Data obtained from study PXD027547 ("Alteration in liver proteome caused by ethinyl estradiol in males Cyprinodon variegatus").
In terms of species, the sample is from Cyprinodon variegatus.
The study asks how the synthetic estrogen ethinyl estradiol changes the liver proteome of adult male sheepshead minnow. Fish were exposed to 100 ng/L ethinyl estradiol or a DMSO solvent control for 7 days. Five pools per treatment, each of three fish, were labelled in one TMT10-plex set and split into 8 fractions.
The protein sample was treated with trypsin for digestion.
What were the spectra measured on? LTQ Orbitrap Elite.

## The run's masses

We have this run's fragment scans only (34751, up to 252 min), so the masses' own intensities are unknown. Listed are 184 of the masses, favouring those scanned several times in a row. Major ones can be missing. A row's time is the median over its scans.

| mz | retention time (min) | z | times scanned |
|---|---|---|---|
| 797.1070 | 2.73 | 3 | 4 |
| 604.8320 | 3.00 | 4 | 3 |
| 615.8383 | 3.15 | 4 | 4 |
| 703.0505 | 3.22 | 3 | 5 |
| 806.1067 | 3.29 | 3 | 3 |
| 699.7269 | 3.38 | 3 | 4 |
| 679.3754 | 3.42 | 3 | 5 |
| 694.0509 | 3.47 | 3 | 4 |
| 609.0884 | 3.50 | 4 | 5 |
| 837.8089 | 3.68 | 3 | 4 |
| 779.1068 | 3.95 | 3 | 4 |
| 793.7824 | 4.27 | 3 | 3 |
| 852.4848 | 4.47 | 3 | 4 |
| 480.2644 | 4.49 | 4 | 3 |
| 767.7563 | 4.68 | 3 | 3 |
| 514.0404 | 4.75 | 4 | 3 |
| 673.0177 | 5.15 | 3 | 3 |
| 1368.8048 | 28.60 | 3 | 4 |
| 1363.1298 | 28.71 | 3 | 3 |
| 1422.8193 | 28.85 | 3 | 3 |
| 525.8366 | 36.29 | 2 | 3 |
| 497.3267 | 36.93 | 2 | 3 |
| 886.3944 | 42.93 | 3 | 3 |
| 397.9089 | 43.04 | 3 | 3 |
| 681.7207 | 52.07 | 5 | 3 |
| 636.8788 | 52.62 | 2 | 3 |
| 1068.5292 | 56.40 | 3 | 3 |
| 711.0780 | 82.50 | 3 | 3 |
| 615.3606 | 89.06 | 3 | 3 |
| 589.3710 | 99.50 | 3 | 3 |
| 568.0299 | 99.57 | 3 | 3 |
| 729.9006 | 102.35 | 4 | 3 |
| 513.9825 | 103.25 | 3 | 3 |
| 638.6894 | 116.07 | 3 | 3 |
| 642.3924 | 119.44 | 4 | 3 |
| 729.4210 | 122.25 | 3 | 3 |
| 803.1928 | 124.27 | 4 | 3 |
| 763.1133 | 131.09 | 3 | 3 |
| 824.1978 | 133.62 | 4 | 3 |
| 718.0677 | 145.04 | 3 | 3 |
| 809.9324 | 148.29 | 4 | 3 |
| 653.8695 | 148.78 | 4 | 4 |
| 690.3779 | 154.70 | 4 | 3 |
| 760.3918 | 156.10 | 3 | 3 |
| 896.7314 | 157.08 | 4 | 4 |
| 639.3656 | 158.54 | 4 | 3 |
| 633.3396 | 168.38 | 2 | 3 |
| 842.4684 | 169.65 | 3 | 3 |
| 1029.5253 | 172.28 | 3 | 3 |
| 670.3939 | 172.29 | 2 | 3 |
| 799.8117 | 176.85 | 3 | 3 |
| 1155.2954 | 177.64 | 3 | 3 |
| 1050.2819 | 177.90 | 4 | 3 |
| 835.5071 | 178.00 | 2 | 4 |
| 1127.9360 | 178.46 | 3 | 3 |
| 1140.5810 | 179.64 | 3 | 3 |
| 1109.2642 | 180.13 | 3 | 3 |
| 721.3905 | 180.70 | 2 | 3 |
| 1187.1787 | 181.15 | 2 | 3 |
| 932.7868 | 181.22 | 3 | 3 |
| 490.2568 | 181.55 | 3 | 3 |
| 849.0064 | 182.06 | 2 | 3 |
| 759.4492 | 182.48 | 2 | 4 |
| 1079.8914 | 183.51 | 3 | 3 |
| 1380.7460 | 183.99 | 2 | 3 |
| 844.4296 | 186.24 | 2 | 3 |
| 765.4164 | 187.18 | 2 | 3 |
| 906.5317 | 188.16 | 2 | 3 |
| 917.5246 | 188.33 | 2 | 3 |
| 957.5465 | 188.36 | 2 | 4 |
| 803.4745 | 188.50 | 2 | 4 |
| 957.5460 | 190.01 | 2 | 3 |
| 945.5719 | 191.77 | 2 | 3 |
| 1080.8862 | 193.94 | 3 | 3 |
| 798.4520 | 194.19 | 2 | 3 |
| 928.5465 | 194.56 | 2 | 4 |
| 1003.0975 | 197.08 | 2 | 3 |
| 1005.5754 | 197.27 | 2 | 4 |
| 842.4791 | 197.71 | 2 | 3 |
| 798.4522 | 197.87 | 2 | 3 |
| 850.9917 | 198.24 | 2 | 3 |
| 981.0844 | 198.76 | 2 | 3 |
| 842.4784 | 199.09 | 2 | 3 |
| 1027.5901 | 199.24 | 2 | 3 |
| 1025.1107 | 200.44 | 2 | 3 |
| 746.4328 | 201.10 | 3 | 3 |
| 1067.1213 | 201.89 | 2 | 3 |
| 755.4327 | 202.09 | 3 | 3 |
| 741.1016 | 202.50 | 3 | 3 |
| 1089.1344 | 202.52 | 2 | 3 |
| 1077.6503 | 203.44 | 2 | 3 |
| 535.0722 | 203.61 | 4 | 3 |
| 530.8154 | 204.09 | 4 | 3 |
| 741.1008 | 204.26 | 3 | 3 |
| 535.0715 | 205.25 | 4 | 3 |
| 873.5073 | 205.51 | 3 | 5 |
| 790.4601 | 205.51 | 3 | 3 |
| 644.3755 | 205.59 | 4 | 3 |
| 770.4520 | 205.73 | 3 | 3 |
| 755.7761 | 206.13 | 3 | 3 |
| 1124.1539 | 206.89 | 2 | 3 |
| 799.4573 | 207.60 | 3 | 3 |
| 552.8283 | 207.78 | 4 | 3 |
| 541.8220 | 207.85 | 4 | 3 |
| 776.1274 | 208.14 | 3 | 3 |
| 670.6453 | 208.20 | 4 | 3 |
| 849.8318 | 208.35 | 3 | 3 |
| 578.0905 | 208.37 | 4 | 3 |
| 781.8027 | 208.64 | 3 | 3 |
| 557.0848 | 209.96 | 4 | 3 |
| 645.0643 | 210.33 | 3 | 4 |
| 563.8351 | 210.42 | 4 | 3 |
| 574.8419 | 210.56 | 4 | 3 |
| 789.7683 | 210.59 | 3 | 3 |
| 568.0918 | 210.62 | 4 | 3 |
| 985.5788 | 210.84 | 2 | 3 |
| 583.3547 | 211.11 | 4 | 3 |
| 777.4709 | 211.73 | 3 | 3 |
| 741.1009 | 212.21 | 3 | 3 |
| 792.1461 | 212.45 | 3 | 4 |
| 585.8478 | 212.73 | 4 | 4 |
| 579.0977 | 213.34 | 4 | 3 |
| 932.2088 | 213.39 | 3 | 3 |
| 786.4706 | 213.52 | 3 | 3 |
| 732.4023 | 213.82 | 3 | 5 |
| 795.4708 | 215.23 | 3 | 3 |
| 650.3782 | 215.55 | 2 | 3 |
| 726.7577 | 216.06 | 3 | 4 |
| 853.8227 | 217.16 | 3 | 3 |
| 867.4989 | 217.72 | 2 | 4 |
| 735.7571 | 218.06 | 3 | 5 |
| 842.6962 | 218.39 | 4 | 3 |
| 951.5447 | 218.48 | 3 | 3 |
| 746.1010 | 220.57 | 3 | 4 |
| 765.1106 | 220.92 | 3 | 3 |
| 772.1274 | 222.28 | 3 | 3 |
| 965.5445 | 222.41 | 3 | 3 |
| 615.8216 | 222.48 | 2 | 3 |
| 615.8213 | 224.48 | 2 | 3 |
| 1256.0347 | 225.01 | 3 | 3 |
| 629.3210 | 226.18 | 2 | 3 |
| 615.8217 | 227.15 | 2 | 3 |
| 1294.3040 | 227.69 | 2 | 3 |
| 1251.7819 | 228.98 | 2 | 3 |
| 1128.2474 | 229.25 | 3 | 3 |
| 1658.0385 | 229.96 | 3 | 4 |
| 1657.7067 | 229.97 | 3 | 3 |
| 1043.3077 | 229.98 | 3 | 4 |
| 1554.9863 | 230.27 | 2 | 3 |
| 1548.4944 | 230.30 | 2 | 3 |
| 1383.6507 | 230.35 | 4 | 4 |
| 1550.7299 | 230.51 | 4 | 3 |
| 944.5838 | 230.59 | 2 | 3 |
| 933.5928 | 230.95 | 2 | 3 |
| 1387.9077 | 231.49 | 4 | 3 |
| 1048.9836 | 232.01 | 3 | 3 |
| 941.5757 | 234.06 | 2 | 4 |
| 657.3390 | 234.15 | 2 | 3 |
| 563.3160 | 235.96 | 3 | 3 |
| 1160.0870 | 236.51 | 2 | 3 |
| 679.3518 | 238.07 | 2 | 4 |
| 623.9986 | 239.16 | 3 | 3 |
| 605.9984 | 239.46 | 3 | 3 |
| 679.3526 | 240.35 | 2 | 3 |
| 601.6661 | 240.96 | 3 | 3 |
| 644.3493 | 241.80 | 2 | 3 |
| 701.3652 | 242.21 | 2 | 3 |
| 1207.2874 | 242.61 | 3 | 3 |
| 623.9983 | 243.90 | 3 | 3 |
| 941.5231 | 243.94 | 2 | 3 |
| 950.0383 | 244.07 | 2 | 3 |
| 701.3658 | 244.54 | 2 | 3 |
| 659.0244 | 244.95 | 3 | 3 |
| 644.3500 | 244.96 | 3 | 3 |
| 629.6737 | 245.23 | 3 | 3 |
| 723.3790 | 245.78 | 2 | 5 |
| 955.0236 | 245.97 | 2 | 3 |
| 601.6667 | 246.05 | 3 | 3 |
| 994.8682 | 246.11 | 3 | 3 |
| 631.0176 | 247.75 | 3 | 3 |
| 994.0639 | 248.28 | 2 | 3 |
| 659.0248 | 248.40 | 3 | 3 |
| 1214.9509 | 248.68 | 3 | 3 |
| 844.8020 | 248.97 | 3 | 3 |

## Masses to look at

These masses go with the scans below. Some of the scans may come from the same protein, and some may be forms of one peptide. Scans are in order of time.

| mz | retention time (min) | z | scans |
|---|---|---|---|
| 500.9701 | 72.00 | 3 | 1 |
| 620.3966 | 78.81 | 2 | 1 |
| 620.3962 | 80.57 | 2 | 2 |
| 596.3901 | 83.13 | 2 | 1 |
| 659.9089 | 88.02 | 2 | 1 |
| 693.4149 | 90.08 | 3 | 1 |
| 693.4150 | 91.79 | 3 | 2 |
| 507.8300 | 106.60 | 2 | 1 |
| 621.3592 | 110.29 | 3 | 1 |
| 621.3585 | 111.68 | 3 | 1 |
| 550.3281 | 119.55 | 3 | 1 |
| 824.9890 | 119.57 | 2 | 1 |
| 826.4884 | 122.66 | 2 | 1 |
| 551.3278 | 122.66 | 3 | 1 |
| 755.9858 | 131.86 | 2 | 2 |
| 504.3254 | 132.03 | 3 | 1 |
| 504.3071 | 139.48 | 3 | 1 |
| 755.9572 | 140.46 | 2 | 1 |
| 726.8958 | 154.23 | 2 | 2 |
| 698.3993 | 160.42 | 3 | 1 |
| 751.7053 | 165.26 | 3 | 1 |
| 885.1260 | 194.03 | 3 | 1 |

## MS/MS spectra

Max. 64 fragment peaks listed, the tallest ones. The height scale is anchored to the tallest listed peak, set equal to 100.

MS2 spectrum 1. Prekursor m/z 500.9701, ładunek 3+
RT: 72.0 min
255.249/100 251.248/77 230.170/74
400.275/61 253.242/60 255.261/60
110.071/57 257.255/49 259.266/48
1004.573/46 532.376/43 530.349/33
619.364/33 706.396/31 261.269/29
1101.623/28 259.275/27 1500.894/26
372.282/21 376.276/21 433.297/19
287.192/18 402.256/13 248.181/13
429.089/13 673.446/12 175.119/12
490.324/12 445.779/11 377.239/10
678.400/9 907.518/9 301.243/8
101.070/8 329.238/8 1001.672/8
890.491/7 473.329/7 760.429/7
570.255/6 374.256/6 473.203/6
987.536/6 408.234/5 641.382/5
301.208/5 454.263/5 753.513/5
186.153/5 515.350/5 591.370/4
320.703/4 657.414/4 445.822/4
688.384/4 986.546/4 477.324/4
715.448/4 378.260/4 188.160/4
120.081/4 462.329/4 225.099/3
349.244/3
Fragment ions: 175.12 y(1); 230.17 whole tag; 287.19 b(1); 372.28 a(2); 400.28 b(2); 454.26 y(5)^2; 473.20 internal-PPYD; 515.35 y(2)-NH3; 532.38 y(2); 570.26 internal-PPPYD; 890.49 y(5)-NH3; 907.52 y(5); 1004.57 y(6); 1101.62 y(7); 1500.89 prec
Best match: [TMT6plex]-GIPPPYDK[TMT6plex]R - confident
Source protein: Large ribosomal subunit protein uL13 (A0A3Q2GHB8)

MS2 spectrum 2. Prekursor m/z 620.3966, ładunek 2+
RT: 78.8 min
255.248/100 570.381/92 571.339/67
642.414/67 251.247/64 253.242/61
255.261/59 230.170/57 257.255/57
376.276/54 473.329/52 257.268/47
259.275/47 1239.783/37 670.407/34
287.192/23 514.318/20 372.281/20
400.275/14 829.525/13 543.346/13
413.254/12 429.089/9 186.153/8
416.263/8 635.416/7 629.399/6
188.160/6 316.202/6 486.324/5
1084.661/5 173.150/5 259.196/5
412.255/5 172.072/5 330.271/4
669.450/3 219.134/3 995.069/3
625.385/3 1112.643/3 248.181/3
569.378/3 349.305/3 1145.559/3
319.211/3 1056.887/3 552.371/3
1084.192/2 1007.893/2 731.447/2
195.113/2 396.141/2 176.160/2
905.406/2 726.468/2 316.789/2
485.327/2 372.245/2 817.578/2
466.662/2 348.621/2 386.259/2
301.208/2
Fragment ions: 230.17 whole tag; 259.20 a(1); 287.19 b(1); 372.28 a(2); 376.28 y(1); 400.28 b(2); 473.33 y(2); 486.32 a(3); 514.32 b(3); 543.35 a(4); 552.37 y(3)-H2O; 570.38 y(3); 571.34 b(4); 642.41 a(5); 669.45 y(4); 670.41 b(5); 726.47 y(5); 1239.78 prec
Best match: [TMT6plex]-GINGVPPK[TMT6plex] - confident
Source protein: Large ribosomal subunit protein uL30 (A0A3Q2CRE4)

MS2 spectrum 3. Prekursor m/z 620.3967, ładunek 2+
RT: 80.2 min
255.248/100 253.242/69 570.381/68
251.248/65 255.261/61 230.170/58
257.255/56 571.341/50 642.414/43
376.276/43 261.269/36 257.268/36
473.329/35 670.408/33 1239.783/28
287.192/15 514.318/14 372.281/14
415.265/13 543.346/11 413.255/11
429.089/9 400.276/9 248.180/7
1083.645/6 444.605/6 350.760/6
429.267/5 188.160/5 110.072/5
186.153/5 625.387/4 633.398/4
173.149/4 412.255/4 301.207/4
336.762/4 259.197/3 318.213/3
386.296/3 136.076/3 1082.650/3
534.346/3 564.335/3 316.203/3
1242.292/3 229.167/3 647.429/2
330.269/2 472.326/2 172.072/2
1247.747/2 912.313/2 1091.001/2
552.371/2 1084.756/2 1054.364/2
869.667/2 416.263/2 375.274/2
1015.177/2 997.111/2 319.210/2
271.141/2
The same precursor as scan 2. Shared peaks include that scan's b(1), b(2), b(3), b(4), b(5), y(1), y(2) and y(3).
Fragment ions: 230.17 whole tag; 259.20 a(1); 271.14 internal-NGV; 287.19 b(1); 372.28 a(2); 376.28 y(1); 400.28 b(2); 473.33 y(2); 514.32 b(3); 543.35 a(4); 552.37 y(3)-H2O; 570.38 y(3); 571.34 b(4); 642.41 a(5); 670.41 b(5); 1239.78 prec
Best match: [TMT6plex]-GINGVPPK[TMT6plex] - confident
Source protein: Large ribosomal subunit protein uL30 (A0A3Q2CRE4)

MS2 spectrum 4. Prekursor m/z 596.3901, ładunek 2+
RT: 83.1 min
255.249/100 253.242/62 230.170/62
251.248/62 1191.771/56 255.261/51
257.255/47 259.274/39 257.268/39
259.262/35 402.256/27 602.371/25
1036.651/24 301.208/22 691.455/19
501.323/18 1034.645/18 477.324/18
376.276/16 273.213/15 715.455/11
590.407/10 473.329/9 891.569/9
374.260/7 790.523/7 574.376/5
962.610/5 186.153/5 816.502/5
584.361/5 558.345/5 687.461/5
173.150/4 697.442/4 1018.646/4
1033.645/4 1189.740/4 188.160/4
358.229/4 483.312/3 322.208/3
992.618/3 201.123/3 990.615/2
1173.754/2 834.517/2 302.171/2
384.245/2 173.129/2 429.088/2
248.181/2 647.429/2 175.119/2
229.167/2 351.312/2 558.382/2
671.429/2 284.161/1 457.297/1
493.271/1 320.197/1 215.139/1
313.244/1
Fragment ions: 230.17 whole tag; 273.21 a(1); 284.16 internal-TVT-H2O; 301.21 b(1); 302.17 internal-TVT; 374.26 a(2); 376.28 y(1); 384.25 b(2)-H2O; 402.26 b(2); 473.33 a(3); 477.32 y(2); 483.31 b(3)-H2O; 501.32 b(3); 574.38 a(4); 584.36 b(4)-H2O; 590.41 y(3); 602.37 b(4); 687.46 a(5); 691.46 y(4); 697.44 b(5)-H2O; 715.46 b(5); 790.52 y(5); 816.50 b(6); 891.57 y(6); 1191.77 prec
Best match: [TMT6plex]-ATVTLTK[TMT6plex] - confident
Source protein: Large ribosomal subunit protein uL13 (A0A3Q2GHB8)

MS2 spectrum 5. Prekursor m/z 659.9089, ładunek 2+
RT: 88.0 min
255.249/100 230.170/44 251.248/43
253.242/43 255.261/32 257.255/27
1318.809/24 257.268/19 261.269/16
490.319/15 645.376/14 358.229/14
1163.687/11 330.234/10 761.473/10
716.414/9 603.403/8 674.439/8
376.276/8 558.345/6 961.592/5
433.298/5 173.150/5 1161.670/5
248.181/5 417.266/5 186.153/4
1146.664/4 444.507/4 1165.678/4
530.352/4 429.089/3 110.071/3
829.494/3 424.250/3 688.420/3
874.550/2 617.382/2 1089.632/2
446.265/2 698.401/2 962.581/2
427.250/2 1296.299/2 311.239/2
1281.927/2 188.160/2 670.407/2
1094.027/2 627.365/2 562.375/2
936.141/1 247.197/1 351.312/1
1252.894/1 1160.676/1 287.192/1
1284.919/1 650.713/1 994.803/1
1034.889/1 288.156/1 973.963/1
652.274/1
Fragment ions: 230.17 whole tag; 288.16 internal-SLS; 330.23 a(1); 358.23 b(1); 376.28 y(1); 417.27 a(2); 427.25 b(2)-H2O; 433.30 y(2); 490.32 y(3); 530.35 a(3); 558.35 b(3); 603.40 y(4); 617.38 a(4); 627.37 b(4)-H2O; 645.38 b(4); 674.44 y(5); 688.42 a(5); 698.40 b(5)-H2O; 716.41 b(5); 761.47 y(6); 829.49 b(6); 874.55 y(7); 961.59 y(8); 1318.81 prec
Best match: [TMT6plex]-QSLSALGGK[TMT6plex] - confident
Source protein: Alanine--tRNA ligase (AARS, A0A3Q2FR60)

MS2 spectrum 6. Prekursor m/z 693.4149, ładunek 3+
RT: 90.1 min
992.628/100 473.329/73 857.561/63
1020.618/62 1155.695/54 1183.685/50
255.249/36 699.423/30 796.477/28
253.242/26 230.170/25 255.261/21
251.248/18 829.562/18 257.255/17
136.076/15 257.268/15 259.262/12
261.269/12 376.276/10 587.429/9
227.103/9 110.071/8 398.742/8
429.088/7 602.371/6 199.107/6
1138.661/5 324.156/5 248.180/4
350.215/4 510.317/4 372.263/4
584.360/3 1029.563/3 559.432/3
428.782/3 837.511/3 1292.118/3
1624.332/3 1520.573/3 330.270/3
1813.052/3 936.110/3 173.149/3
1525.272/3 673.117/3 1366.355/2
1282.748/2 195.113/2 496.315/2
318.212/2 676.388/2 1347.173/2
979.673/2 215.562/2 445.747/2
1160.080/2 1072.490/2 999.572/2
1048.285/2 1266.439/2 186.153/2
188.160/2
Fragment ions: 136.08 imm(Y); 195.11 internal-PP; 199.11 internal-PE-CO; 227.10 internal-PE; 230.17 whole tag; 324.16 internal-PPE; 350.22 y(4)^2; 372.26 b(3)^2; 376.28 y(1); 398.74 y(5)^2; 473.33 y(2); 559.43 a(1); 584.36 y(3)-H2O; 587.43 b(1); 602.37 y(3); 699.42 y(4); 796.48 y(5); 829.56 a(4); 857.56 b(4); 992.63 a(5); 1020.62 b(5); 1155.70 a(6); 1183.69 b(6); 1282.75 b(7)
Best match: [TMT6plex]-K[TMT6plex]VGNYYVPPEPK[TMT6plex] - confident
Source protein: Large ribosomal subunit protein uL30 (A0A3Q2CRE4)

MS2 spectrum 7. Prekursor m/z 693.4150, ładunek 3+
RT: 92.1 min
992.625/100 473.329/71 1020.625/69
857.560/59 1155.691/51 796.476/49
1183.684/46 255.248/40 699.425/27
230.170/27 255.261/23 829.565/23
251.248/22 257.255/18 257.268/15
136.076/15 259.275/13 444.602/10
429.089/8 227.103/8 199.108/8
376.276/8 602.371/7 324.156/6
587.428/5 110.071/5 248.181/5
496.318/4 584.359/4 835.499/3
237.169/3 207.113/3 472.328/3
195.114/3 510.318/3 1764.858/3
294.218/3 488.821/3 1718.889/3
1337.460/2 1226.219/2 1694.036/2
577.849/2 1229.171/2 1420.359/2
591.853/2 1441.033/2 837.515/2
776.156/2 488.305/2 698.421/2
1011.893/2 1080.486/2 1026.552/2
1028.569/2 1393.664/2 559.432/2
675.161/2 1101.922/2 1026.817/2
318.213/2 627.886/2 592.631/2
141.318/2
Same precursor as scan 6, but 2 min later. The peaks in common include scan 6's b(4), b(5), b(6), y(1), y(2), y(3), y(4) and y(5).
Fragment ions: 136.08 imm(Y); 195.11 internal-PP; 199.11 internal-PE-CO; 227.10 internal-PE; 230.17 whole tag; 237.17 y(2)^2; 294.22 b(1)^2; 324.16 internal-PPE; 376.28 y(1); 473.33 y(2); 559.43 a(1); 584.36 y(3)-H2O; 587.43 b(1); 602.37 y(3); 699.43 y(4); 796.48 y(5); 829.57 a(4); 857.56 b(4); 992.63 a(5); 1020.63 b(5); 1155.69 a(6); 1183.68 b(6)
Best match: [TMT6plex]-K[TMT6plex]VGNYYVPPEPK[TMT6plex] - confident
Source protein: Large ribosomal subunit protein uL30 (A0A3Q2CRE4)

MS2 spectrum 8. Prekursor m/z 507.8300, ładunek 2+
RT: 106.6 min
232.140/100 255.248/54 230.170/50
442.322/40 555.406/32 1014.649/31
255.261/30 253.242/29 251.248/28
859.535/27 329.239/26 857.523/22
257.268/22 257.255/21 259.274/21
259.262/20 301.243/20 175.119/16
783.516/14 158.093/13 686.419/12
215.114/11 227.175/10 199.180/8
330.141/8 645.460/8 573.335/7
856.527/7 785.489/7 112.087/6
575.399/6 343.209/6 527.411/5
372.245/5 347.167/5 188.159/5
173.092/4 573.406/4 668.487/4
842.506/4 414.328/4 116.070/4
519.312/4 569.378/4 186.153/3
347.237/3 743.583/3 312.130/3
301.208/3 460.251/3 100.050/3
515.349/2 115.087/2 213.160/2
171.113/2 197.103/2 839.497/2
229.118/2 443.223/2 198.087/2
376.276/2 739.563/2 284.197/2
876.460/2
Fragment ions: 112.09 imm(R-NH3); 158.09 y(1)-NH3; 175.12 y(1); 215.11 y(2)-NH3; 230.17 whole tag; 232.14 y(2); 301.24 a(1); 329.24 b(1); 330.14 y(3)-NH3; 347.17 y(3); 414.33 a(2); 442.32 b(2); 443.22 y(4)-NH3; 460.25 y(4); 527.41 a(3); 555.41 b(3); 573.34 y(5); 668.49 b(4); 686.42 y(6); 783.52 b(5); 1014.65 prec
Best match: [TMT6plex]-VLLIDGR - confident
Source protein: Large ribosomal subunit protein uL13 (A0A3Q2GHB8)

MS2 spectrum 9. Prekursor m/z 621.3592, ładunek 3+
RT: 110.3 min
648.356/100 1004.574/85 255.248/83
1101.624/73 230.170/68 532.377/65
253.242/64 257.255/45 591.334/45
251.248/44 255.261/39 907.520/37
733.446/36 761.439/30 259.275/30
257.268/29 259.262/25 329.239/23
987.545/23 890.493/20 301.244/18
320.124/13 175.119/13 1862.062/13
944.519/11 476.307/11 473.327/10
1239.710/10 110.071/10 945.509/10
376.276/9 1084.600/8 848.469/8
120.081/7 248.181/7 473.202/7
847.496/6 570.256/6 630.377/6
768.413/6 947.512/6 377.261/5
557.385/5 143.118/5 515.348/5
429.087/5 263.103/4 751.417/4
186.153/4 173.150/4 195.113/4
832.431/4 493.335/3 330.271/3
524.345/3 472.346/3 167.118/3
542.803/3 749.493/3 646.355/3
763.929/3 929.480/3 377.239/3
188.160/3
Against scan 1, this peptide measures about 361.17 Da heavier. The peaks in common include scan 1's y(1), y(2), y(5), y(6) and y(7). Moved by the same mass: scan 1's b(1) to 648.36 (b(4) here), b(2) to 761.44 (b(5) here).
Fragment ions: 120.08 imm(F); 167.12 internal-PP-CO; 175.12 y(1); 195.11 internal-PP; 230.17 whole tag; 263.10 internal-FD; 301.24 a(1); 320.12 internal-FDG; 329.24 b(1); 473.20 internal-PPYD; 476.31 b(2); 515.35 y(2)-NH3; 532.38 y(2); 542.80 y(7)-NH3^2; 570.26 internal-PPPYD; 591.33 b(3); 630.38 y(3)-NH3; 648.36 b(4); 733.45 a(5); 761.44 b(5); 890.49 y(5)-NH3; 907.52 y(5); 987.55 y(6)-NH3; 1004.57 y(6); 1084.60 y(7)-NH3; 1101.62 y(7); 1862.06 prec
Best match: [TMT6plex]-VFDGIPPPYDK[TMT6plex]R - confident
Source protein: Large ribosomal subunit protein uL13 (A0A3Q2GHB8)

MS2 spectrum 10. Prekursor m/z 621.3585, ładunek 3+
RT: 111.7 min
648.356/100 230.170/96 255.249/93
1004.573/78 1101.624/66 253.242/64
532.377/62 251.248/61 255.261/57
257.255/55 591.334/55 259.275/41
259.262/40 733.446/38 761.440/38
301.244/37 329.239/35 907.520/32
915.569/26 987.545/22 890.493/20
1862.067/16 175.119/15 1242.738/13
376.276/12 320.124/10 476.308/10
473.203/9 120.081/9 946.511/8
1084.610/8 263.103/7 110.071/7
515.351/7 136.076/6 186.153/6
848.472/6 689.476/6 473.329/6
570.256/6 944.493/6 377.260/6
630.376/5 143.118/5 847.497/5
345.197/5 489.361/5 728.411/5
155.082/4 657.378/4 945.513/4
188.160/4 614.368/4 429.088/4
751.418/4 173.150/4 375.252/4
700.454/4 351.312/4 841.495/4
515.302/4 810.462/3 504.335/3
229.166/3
The same precursor as scan 9. Recurring here: scan 9's b(3), b(4), b(5), y(1), y(2), y(5), y(6) and y(7).
Fragment ions: 120.08 imm(F); 136.08 imm(Y); 175.12 y(1); 230.17 whole tag; 263.10 internal-FD; 301.24 a(1); 320.12 internal-FDG; 329.24 b(1); 473.20 internal-PPYD; 476.31 b(2); 515.35 y(2)-NH3; 532.38 y(2); 570.26 internal-PPPYD; 591.33 b(3); 630.38 y(3)-NH3; 648.36 b(4); 733.45 a(5); 761.44 b(5); 810.46 y(4); 890.49 y(5)-NH3; 907.52 y(5); 987.55 y(6)-NH3; 1004.57 y(6); 1101.62 y(7); 1862.07 prec
Best match: [TMT6plex]-VFDGIPPPYDK[TMT6plex]R - confident
Source protein: Large ribosomal subunit protein uL13 (A0A3Q2GHB8)

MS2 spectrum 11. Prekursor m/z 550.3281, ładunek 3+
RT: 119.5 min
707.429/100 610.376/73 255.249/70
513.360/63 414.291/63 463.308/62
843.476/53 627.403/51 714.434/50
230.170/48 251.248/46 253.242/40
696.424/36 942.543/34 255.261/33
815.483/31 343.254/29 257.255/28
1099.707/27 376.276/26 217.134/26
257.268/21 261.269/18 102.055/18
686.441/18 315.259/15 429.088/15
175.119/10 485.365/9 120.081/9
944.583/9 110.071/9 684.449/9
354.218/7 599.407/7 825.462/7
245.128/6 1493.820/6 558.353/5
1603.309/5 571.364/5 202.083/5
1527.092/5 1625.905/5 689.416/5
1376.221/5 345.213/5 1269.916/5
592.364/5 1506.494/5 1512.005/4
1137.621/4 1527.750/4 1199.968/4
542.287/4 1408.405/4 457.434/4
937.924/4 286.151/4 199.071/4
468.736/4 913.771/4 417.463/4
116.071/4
Fragment ions: 102.06 imm(E); 120.08 imm(F); 202.08 internal-NS; 217.13 internal-PF-CO; 230.17 whole tag; 245.13 internal-PF; 315.26 a(1); 343.25 b(1); 345.21 y(4)-H2O^2; 354.22 y(4)^2; 376.28 y(1); 414.29 b(2); 463.31 y(2); 485.37 a(3); 513.36 b(3); 592.36 y(3)-H2O; 599.41 a(4); 610.38 y(3); 627.40 b(4); 686.44 a(5); 689.42 y(4)-H2O; 696.42 b(5)-H2O; 707.43 y(4); 714.43 b(5); 815.48 a(6); 825.46 b(6)-H2O; 843.48 b(6); 942.54 b(7)
Best match: [TMT6plex]-IAVNSEVPFSK[TMT6plex] - confident
Source protein: a variant or close relative of Large ribosomal subunit protein eL22 (A0A3Q2EI00)

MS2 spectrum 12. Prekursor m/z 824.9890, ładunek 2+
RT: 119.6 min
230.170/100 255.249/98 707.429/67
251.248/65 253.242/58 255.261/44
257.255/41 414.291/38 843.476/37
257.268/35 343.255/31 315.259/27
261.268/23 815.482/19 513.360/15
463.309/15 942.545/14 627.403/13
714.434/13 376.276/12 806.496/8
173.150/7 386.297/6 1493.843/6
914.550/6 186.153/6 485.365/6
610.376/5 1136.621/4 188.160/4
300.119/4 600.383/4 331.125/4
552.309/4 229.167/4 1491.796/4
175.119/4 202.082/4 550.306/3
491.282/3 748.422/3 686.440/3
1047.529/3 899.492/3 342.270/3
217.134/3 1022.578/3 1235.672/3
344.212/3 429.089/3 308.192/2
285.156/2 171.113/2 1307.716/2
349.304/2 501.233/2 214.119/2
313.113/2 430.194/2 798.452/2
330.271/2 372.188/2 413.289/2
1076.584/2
The same neutral mass as scan 11, in a different charge state and at about the same time. Recurring here: that scan's b(4), b(5), b(6), b(7), y(1), y(2), y(3) and y(4).
Fragment ions: 230.17 whole tag; 285.16 internal-AVN; 313.11 internal-NSE-H2O; 315.26 a(1); 331.13 internal-NSE; 343.26 b(1); 372.19 internal-AVNS; 376.28 y(1); 386.30 a(2); 414.29 b(2); 430.19 internal-VNSE; 463.31 y(2); 485.37 a(3); 513.36 b(3); 610.38 y(3); 627.40 b(4); 686.44 a(5); 707.43 y(4); 714.43 b(5); 806.50 y(5); 815.48 a(6); 843.48 b(6); 914.55 a(7); 942.55 b(7); 1022.58 y(7); 1136.62 y(8); 1235.67 y(9)
Best match: [TMT6plex]-IAVNSEVPFSK[TMT6plex] - confident
Source protein: a variant or close relative of Large ribosomal subunit protein eL22 (A0A3Q2EI00)

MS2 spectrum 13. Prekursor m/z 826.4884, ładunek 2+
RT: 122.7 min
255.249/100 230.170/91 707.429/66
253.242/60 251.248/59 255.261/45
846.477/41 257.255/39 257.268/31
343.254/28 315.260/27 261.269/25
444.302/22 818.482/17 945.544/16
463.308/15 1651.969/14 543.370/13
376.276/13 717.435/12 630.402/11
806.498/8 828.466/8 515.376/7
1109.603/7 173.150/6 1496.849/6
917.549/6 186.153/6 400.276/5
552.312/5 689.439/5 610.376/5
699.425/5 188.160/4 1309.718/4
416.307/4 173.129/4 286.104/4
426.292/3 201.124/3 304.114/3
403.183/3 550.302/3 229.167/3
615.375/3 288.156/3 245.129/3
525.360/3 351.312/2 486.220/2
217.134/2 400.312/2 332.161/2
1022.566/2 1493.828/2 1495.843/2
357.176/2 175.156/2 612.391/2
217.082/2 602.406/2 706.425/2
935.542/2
Fragment ions: 230.17 whole tag; 286.10 internal-SSE-H2O; 288.16 internal-TVS; 304.11 internal-SSE; 315.26 a(1); 332.16 internal-PFS; 343.25 b(1); 376.28 y(1); 403.18 internal-VSSE; 416.31 a(2); 426.29 b(2)-H2O; 444.30 b(2); 463.31 y(2); 515.38 a(3); 525.36 b(3)-H2O; 543.37 b(3); 602.41 a(4); 610.38 y(3); 612.39 b(4)-H2O; 630.40 b(4); 689.44 a(5); 699.43 b(5)-H2O; 707.43 y(4); 717.44 b(5); 806.50 y(5); 818.48 a(6); 828.47 b(6)-H2O; 846.48 b(6); 917.55 a(7); 935.54 y(6); 945.54 b(7); 1022.57 y(7); 1109.60 y(8); 1309.72 y(10); 1651.97 prec
Best match: [TMT6plex]-ITVSSEVPFSK[TMT6plex] - confident
Source protein: Large ribosomal subunit protein eL22 (A0A3Q2EI00)

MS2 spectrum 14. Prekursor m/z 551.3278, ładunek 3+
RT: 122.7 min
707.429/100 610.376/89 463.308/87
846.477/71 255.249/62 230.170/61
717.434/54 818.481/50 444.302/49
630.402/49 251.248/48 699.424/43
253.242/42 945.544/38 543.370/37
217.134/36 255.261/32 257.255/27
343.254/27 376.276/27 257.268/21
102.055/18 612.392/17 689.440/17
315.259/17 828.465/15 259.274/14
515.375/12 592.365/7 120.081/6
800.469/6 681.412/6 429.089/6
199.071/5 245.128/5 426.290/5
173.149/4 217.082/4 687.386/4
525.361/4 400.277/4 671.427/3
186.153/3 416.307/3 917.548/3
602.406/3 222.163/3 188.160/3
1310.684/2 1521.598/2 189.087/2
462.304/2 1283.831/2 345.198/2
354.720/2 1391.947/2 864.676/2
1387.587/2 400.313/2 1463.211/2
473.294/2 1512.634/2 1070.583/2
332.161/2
The same neutral mass as scan 13, at another charge and at about the same time. Recurring here: scan 13's b(4), b(5), b(6), b(7), y(1), y(2), y(3) and y(4).
Fragment ions: 102.06 imm(E); 120.08 imm(F); 189.09 internal-SE-CO; 199.07 internal-SE-H2O; 217.08 internal-SE; 217.13 internal-PF-CO; 230.17 whole tag; 245.13 internal-PF; 315.26 a(1); 332.16 internal-PFS; 343.25 b(1); 376.28 y(1); 416.31 a(2); 426.29 b(2)-H2O; 444.30 b(2); 463.31 y(2); 515.38 a(3); 525.36 b(3)-H2O; 543.37 b(3); 592.37 y(3)-H2O; 602.41 a(4); 610.38 y(3); 612.39 b(4)-H2O; 630.40 b(4); 689.44 a(5); 699.42 b(5)-H2O; 707.43 y(4); 717.43 b(5); 818.48 a(6); 828.47 b(6)-H2O; 846.48 b(6); 917.55 a(7); 945.54 b(7)
Best match: [TMT6plex]-ITVSSEVPFSK[TMT6plex] - confident
Source protein: Large ribosomal subunit protein eL22 (A0A3Q2EI00)

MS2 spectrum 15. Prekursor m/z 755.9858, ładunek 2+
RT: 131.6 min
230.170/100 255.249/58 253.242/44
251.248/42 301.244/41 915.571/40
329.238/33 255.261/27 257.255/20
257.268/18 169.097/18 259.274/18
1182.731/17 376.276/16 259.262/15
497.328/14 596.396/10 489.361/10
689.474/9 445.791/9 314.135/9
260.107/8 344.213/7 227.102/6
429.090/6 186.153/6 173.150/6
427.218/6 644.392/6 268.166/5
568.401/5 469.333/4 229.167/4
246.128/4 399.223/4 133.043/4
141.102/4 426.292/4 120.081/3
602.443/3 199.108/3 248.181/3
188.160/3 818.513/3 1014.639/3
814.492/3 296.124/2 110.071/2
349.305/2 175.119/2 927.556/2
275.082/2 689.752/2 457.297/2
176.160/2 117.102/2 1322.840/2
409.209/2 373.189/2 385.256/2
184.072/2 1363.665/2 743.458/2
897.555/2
Fragment ions: 230.17 whole tag; 268.17 internal-PAV; 296.12 internal-PES-H2O; 301.24 a(1); 314.14 internal-PES; 329.24 b(1); 376.28 y(1); 426.29 b(2); 427.22 internal-PESL; 469.33 a(3); 489.36 y(2); 497.33 b(3); 568.40 a(4); 596.40 b(4); 602.44 y(3); 689.47 y(4); 818.51 y(5); 897.56 y(6)-H2O; 915.57 y(6); 1014.64 y(7); 1182.73 y(9)
Best match: [TMT6plex]-VPAVPESLLK[TMT6plex] - confident
Source protein: Large ribosomal subunit protein uL30 (A0A3Q2CRE4)

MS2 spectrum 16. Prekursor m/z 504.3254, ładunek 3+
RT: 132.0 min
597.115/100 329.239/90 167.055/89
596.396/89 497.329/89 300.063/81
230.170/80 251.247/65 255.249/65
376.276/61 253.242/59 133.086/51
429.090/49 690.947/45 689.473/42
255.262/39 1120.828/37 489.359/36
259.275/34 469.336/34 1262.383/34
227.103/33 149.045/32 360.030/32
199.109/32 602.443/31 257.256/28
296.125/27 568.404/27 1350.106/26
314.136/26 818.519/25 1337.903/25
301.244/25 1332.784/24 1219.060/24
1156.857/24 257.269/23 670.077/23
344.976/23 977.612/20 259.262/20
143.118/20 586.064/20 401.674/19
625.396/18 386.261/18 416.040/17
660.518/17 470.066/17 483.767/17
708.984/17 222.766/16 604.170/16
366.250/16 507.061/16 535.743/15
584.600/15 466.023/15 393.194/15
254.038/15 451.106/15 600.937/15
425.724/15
The same neutral mass as scan 15, in a different charge state and at about the same time. Shared peaks include scan 15's b(1), b(3), b(4), y(1), y(2), y(3), y(4) and y(5).
Fragment ions: 230.17 whole tag; 296.13 internal-PES-H2O; 301.24 a(1); 314.14 internal-PES; 329.24 b(1); 376.28 y(1); 469.34 a(3); 489.36 y(2); 497.33 b(3); 568.40 a(4); 596.40 b(4); 602.44 y(3); 689.47 y(4); 818.52 y(5)
Best match: [TMT6plex]-VPAVPESLLK[TMT6plex] - confident
Source protein: Large ribosomal subunit protein uL30 (A0A3Q2CRE4)

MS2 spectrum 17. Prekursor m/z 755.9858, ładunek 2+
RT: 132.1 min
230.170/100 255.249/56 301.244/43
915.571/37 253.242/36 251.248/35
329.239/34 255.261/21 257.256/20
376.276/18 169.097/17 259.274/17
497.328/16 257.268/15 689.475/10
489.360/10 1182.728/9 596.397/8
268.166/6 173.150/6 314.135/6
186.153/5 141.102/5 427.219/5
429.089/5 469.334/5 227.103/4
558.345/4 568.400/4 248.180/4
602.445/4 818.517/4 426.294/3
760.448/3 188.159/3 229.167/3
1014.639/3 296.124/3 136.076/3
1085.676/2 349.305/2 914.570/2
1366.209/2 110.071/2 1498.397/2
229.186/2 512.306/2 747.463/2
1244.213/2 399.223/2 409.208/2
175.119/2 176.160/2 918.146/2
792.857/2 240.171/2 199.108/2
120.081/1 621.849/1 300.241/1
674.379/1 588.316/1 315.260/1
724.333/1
Same precursor as scan 15 and at about the same time. The peaks in common include scan 15's y(1), y(2), y(3), y(4), y(5), y(6), y(7) and y(9).
Fragment ions: 230.17 whole tag; 268.17 internal-PAV; 296.12 internal-PES-H2O; 301.24 a(1); 314.14 internal-PES; 329.24 b(1); 376.28 y(1); 426.29 b(2); 427.22 internal-PESL; 469.33 a(3); 489.36 y(2); 497.33 b(3); 568.40 a(4); 596.40 b(4); 602.45 y(3); 689.48 y(4); 747.46 prec-NH3^2; 818.52 y(5); 915.57 y(6); 1014.64 y(7); 1085.68 y(8); 1182.73 y(9)
Best match: [TMT6plex]-VPAVPESLLK[TMT6plex] - confident
Source protein: Large ribosomal subunit protein uL30 (A0A3Q2CRE4)

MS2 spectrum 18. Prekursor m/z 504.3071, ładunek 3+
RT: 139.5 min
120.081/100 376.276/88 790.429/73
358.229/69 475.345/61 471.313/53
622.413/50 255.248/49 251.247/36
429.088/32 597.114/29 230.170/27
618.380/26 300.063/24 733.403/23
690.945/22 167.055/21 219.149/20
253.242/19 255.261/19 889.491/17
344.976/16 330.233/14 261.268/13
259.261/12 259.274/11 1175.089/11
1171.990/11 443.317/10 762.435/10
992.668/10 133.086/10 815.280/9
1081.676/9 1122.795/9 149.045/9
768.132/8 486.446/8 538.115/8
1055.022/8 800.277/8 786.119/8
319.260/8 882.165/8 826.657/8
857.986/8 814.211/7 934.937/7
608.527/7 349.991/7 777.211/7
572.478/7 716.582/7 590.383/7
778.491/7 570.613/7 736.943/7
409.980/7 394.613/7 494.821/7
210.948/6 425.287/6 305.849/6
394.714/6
Fragment ions: 120.08 imm(F); 230.17 whole tag; 330.23 a(1); 358.23 b(1); 376.28 y(1); 443.32 a(2); 471.31 b(2); 475.35 y(2); 590.38 a(3); 618.38 b(3); 622.41 y(3); 733.40 b(4); 762.44 a(5); 790.43 b(5); 889.49 b(6)
Best match: [TMT6plex]-QIFN[Deamidated]GVFVK[TMT6plex] - confident
Source protein: Large ribosomal subunit protein uL30 (A0A3Q2CRE4)

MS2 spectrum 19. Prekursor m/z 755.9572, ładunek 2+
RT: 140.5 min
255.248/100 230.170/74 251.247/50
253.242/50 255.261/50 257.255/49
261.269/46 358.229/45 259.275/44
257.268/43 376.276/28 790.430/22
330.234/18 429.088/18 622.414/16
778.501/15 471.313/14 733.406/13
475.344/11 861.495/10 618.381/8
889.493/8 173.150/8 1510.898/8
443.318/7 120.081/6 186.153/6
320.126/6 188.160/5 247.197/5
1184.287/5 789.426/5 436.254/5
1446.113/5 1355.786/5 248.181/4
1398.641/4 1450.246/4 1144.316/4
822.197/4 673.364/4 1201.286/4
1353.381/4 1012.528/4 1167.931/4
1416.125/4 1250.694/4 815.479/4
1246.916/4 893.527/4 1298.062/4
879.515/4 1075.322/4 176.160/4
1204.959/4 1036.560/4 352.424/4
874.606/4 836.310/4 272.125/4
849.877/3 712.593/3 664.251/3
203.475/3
The same neutral mass as scan 18, at another charge. Recurring here: that scan's b(2), b(3), b(4), b(5), b(6), y(1), y(2) and y(3).
Fragment ions: 120.08 imm(F); 230.17 whole tag; 272.13 internal-N[Deamidated]GV; 320.13 internal-FN[Deamidated]G; 330.23 a(1); 358.23 b(1); 376.28 y(1); 443.32 a(2); 471.31 b(2); 475.34 y(2); 618.38 b(3); 622.41 y(3); 733.41 b(4); 778.50 y(5); 790.43 b(5); 889.49 b(6); 893.53 y(6); 1036.56 b(7); 1510.90 prec
Best match: [TMT6plex]-QIFN[Deamidated]GVFVK[TMT6plex] - confident
Source protein: Large ribosomal subunit protein uL30 (A0A3Q2CRE4)

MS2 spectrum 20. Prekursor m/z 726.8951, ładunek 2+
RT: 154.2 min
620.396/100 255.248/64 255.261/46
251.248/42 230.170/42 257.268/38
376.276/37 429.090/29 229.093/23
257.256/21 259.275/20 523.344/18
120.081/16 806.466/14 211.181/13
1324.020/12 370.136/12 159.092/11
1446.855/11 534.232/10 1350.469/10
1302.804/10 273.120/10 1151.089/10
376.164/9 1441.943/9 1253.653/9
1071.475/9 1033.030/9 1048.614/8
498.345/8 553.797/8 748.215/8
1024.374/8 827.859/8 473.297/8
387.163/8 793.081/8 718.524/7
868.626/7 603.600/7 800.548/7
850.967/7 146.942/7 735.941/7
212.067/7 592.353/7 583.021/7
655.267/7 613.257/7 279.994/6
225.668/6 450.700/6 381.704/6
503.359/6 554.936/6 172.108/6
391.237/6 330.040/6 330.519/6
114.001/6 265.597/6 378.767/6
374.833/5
Fragment ions: 120.08 imm(F); 159.09 imm(W); 230.17 whole tag; 273.12 b(3); 370.14 b(4)-NH3; 376.16 internal-NNF; 376.28 y(1); 387.16 b(4); 523.34 y(2); 534.23 b(5); 620.40 y(3)
Best match: SANNFLWPFK[TMT6plex] - confident
Source protein: Large ribosomal subunit protein uL30 (A0A3Q2CRE4)

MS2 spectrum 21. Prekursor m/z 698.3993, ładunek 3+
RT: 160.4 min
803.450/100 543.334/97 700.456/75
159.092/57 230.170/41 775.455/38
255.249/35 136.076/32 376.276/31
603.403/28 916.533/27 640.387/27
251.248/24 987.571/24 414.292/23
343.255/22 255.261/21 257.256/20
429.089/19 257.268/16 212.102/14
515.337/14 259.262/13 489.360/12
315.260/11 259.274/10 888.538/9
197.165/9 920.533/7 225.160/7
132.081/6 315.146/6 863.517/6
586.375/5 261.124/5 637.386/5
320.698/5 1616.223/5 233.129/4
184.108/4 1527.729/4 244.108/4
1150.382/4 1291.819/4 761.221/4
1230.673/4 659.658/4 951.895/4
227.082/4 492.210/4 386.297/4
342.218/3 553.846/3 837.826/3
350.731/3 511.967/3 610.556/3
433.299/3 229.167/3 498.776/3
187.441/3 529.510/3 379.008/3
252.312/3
Fragment ions: 136.08 imm(Y); 159.09 imm(W); 184.11 internal-PN-CO; 212.10 internal-PN; 230.17 whole tag; 233.13 internal-PY-CO; 244.11 internal-WG; 261.12 internal-PY; 315.15 internal-AWG; 315.26 a(1); 342.22 y(4)-NH3^2; 343.26 b(1); 350.73 y(4)^2; 376.28 y(1); 386.30 a(2); 414.29 b(2); 489.36 y(2); 515.34 a(3); 543.33 b(3); 586.38 y(3)-NH3; 603.40 y(3); 640.39 b(4); 700.46 y(4); 775.46 a(5); 803.45 b(5); 863.52 y(5); 888.54 a(6); 916.53 b(6); 920.53 y(6); 987.57 b(7); 1230.67 b(9)
Best match: [TMT6plex]-IAEPYIAWGYPNLK[TMT6plex] - confident
Source protein: Large ribosomal subunit protein uL30 (A0A3Q2CRE4)

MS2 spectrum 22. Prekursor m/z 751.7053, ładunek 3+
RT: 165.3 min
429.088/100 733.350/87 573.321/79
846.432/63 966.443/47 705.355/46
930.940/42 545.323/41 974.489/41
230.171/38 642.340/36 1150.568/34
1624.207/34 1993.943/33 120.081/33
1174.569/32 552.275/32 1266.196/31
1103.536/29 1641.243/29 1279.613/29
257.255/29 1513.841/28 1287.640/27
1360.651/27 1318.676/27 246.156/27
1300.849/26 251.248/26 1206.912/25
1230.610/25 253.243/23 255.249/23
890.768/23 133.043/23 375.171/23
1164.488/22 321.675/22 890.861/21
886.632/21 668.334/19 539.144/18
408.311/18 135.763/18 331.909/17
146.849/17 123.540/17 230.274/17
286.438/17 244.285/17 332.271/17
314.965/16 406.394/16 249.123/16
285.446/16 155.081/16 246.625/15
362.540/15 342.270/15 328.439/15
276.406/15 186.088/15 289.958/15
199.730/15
Fragment ions: 120.08 imm(F); 133.04 imm(C(cam)); 230.17 whole tag; 246.16 y(2); 545.32 a(3); 573.32 b(3); 705.36 a(4); 733.35 b(4); 846.43 b(5); 966.44 y(8); 974.49 b(6); 1103.54 b(7); 1150.57 y(10); 1174.57 b(8); 1279.61 y(11); 1287.64 b(9)
Best match: [TMT6plex]-NTQC[Carbamidomethyl]LQEALQMANEFAR - confident
Source protein: Alanine--tRNA ligase (AARS, A0A3Q2FR60)

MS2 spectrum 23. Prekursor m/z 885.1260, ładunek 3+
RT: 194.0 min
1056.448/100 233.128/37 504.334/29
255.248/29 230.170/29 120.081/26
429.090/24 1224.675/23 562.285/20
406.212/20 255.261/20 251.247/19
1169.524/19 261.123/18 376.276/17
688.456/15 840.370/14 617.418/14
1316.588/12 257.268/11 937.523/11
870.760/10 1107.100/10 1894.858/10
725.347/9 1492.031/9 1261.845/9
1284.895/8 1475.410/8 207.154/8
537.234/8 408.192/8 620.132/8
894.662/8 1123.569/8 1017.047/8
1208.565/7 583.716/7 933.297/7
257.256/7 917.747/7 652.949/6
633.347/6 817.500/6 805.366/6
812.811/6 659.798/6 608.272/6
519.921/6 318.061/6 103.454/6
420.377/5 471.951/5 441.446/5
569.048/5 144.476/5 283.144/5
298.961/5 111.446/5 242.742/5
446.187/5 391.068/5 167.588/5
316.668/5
Fragment ions: 120.08 imm(F); 230.17 whole tag; 376.28 y(1); 408.19 internal-PYF; 504.33 y(2); 537.23 internal-PYFE; 562.29 b(3); 608.27 internal-PYFEA; 617.42 y(3); 688.46 y(4); 725.35 b(4); 817.50 y(5); 840.37 b(5); 1056.45 b(7); 1169.52 b(8); 1224.68 y(8); 1316.59 b(9)
Best match: [TMT6plex]-MSNYDTDLFIPYFEAIQK[TMT6plex] - confident
Source protein: Alanine--tRNA ligase (AARS, A0A3Q2FR60)

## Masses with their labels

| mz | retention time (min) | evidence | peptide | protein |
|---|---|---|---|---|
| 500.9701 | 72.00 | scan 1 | [TMT6plex]-GIPPPYDK[TMT6plex]R | Large ribosomal subunit protein uL13 (A0A3Q2GHB8) |
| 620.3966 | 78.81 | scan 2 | [TMT6plex]-GINGVPPK[TMT6plex] | Large ribosomal subunit protein uL30 (A0A3Q2CRE4) |
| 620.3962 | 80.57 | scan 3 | [TMT6plex]-GINGVPPK[TMT6plex] | Large ribosomal subunit protein uL30 (A0A3Q2CRE4) |
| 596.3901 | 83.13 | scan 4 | [TMT6plex]-ATVTLTK[TMT6plex] | Large ribosomal subunit protein uL13 (A0A3Q2GHB8) |
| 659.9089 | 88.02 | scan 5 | [TMT6plex]-QSLSALGGK[TMT6plex] | AARS |
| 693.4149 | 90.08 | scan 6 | [TMT6plex]-K[TMT6plex]VGNYYVPPEPK[TMT6plex] | Large ribosomal subunit protein uL30 (A0A3Q2CRE4) |
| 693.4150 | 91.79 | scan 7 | [TMT6plex]-K[TMT6plex]VGNYYVPPEPK[TMT6plex] | Large ribosomal subunit protein uL30 (A0A3Q2CRE4) |
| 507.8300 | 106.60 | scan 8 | [TMT6plex]-VLLIDGR | Large ribosomal subunit protein uL13 (A0A3Q2GHB8) |
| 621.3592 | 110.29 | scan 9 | [TMT6plex]-VFDGIPPPYDK[TMT6plex]R | Large ribosomal subunit protein uL13 (A0A3Q2GHB8) |
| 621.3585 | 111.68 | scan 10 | [TMT6plex]-VFDGIPPPYDK[TMT6plex]R | Large ribosomal subunit protein uL13 (A0A3Q2GHB8) |
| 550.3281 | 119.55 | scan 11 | [TMT6plex]-IAVNSEVPFSK[TMT6plex] | a variant or close relative of Large ribosomal subunit protein eL22 (A0A3Q2EI00) |
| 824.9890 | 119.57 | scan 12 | [TMT6plex]-IAVNSEVPFSK[TMT6plex] | a variant or close relative of Large ribosomal subunit protein eL22 (A0A3Q2EI00) |
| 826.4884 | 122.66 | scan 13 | [TMT6plex]-ITVSSEVPFSK[TMT6plex] | Large ribosomal subunit protein eL22 (A0A3Q2EI00) |
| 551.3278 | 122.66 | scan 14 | [TMT6plex]-ITVSSEVPFSK[TMT6plex] | Large ribosomal subunit protein eL22 (A0A3Q2EI00) |
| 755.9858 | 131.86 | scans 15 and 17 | [TMT6plex]-VPAVPESLLK[TMT6plex] | Large ribosomal subunit protein uL30 (A0A3Q2CRE4) |
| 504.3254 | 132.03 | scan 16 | [TMT6plex]-VPAVPESLLK[TMT6plex] | Large ribosomal subunit protein uL30 (A0A3Q2CRE4) |
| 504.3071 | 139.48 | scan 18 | [TMT6plex]-QIFN[Deamidated]GVFVK[TMT6plex] | Large ribosomal subunit protein uL30 (A0A3Q2CRE4) |
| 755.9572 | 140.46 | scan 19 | [TMT6plex]-QIFN[Deamidated]GVFVK[TMT6plex] | Large ribosomal subunit protein uL30 (A0A3Q2CRE4) |
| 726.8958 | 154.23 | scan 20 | SANNFLWPFK[TMT6plex] | Large ribosomal subunit protein uL30 (A0A3Q2CRE4) |
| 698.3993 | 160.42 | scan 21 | [TMT6plex]-IAEPYIAWGYPNLK[TMT6plex] | Large ribosomal subunit protein uL30 (A0A3Q2CRE4) |
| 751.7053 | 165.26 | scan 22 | [TMT6plex]-NTQC[Carbamidomethyl]LQEALQMANEFAR | AARS |
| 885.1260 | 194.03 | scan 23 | [TMT6plex]-MSNYDTDLFIPYFEAIQK[TMT6plex] | AARS |

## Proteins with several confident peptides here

- Scans 1, 4, 8, 9 and 10: 4 peptides of Large ribosomal subunit protein uL13 (A0A3Q2GHB8). These scans cover residues 8-14, 84-95 and 153-159 of its 183 residues.
- Scans 2, 3, 6, 7, 15, 16, 17, 18, 19, 20 and 21: 6 peptides of Large ribosomal subunit protein uL30 (A0A3Q2CRE4). These scans cover residues 8-17, 74-85, 94-101, 113-121, 132-145 and 200-209 of its 245 residues.
- Scans 5, 22 and 23: 3 peptides of Alanine--tRNA ligase (AARS, A0A3Q2FR60). These scans cover residues 104-121, 621-629 and 793-809 of its 815 residues.
- Scans 11, 12, 13 and 14: 2 peptides of Large ribosomal subunit protein eL22 (A0A3Q2EI00) or of its close relatives.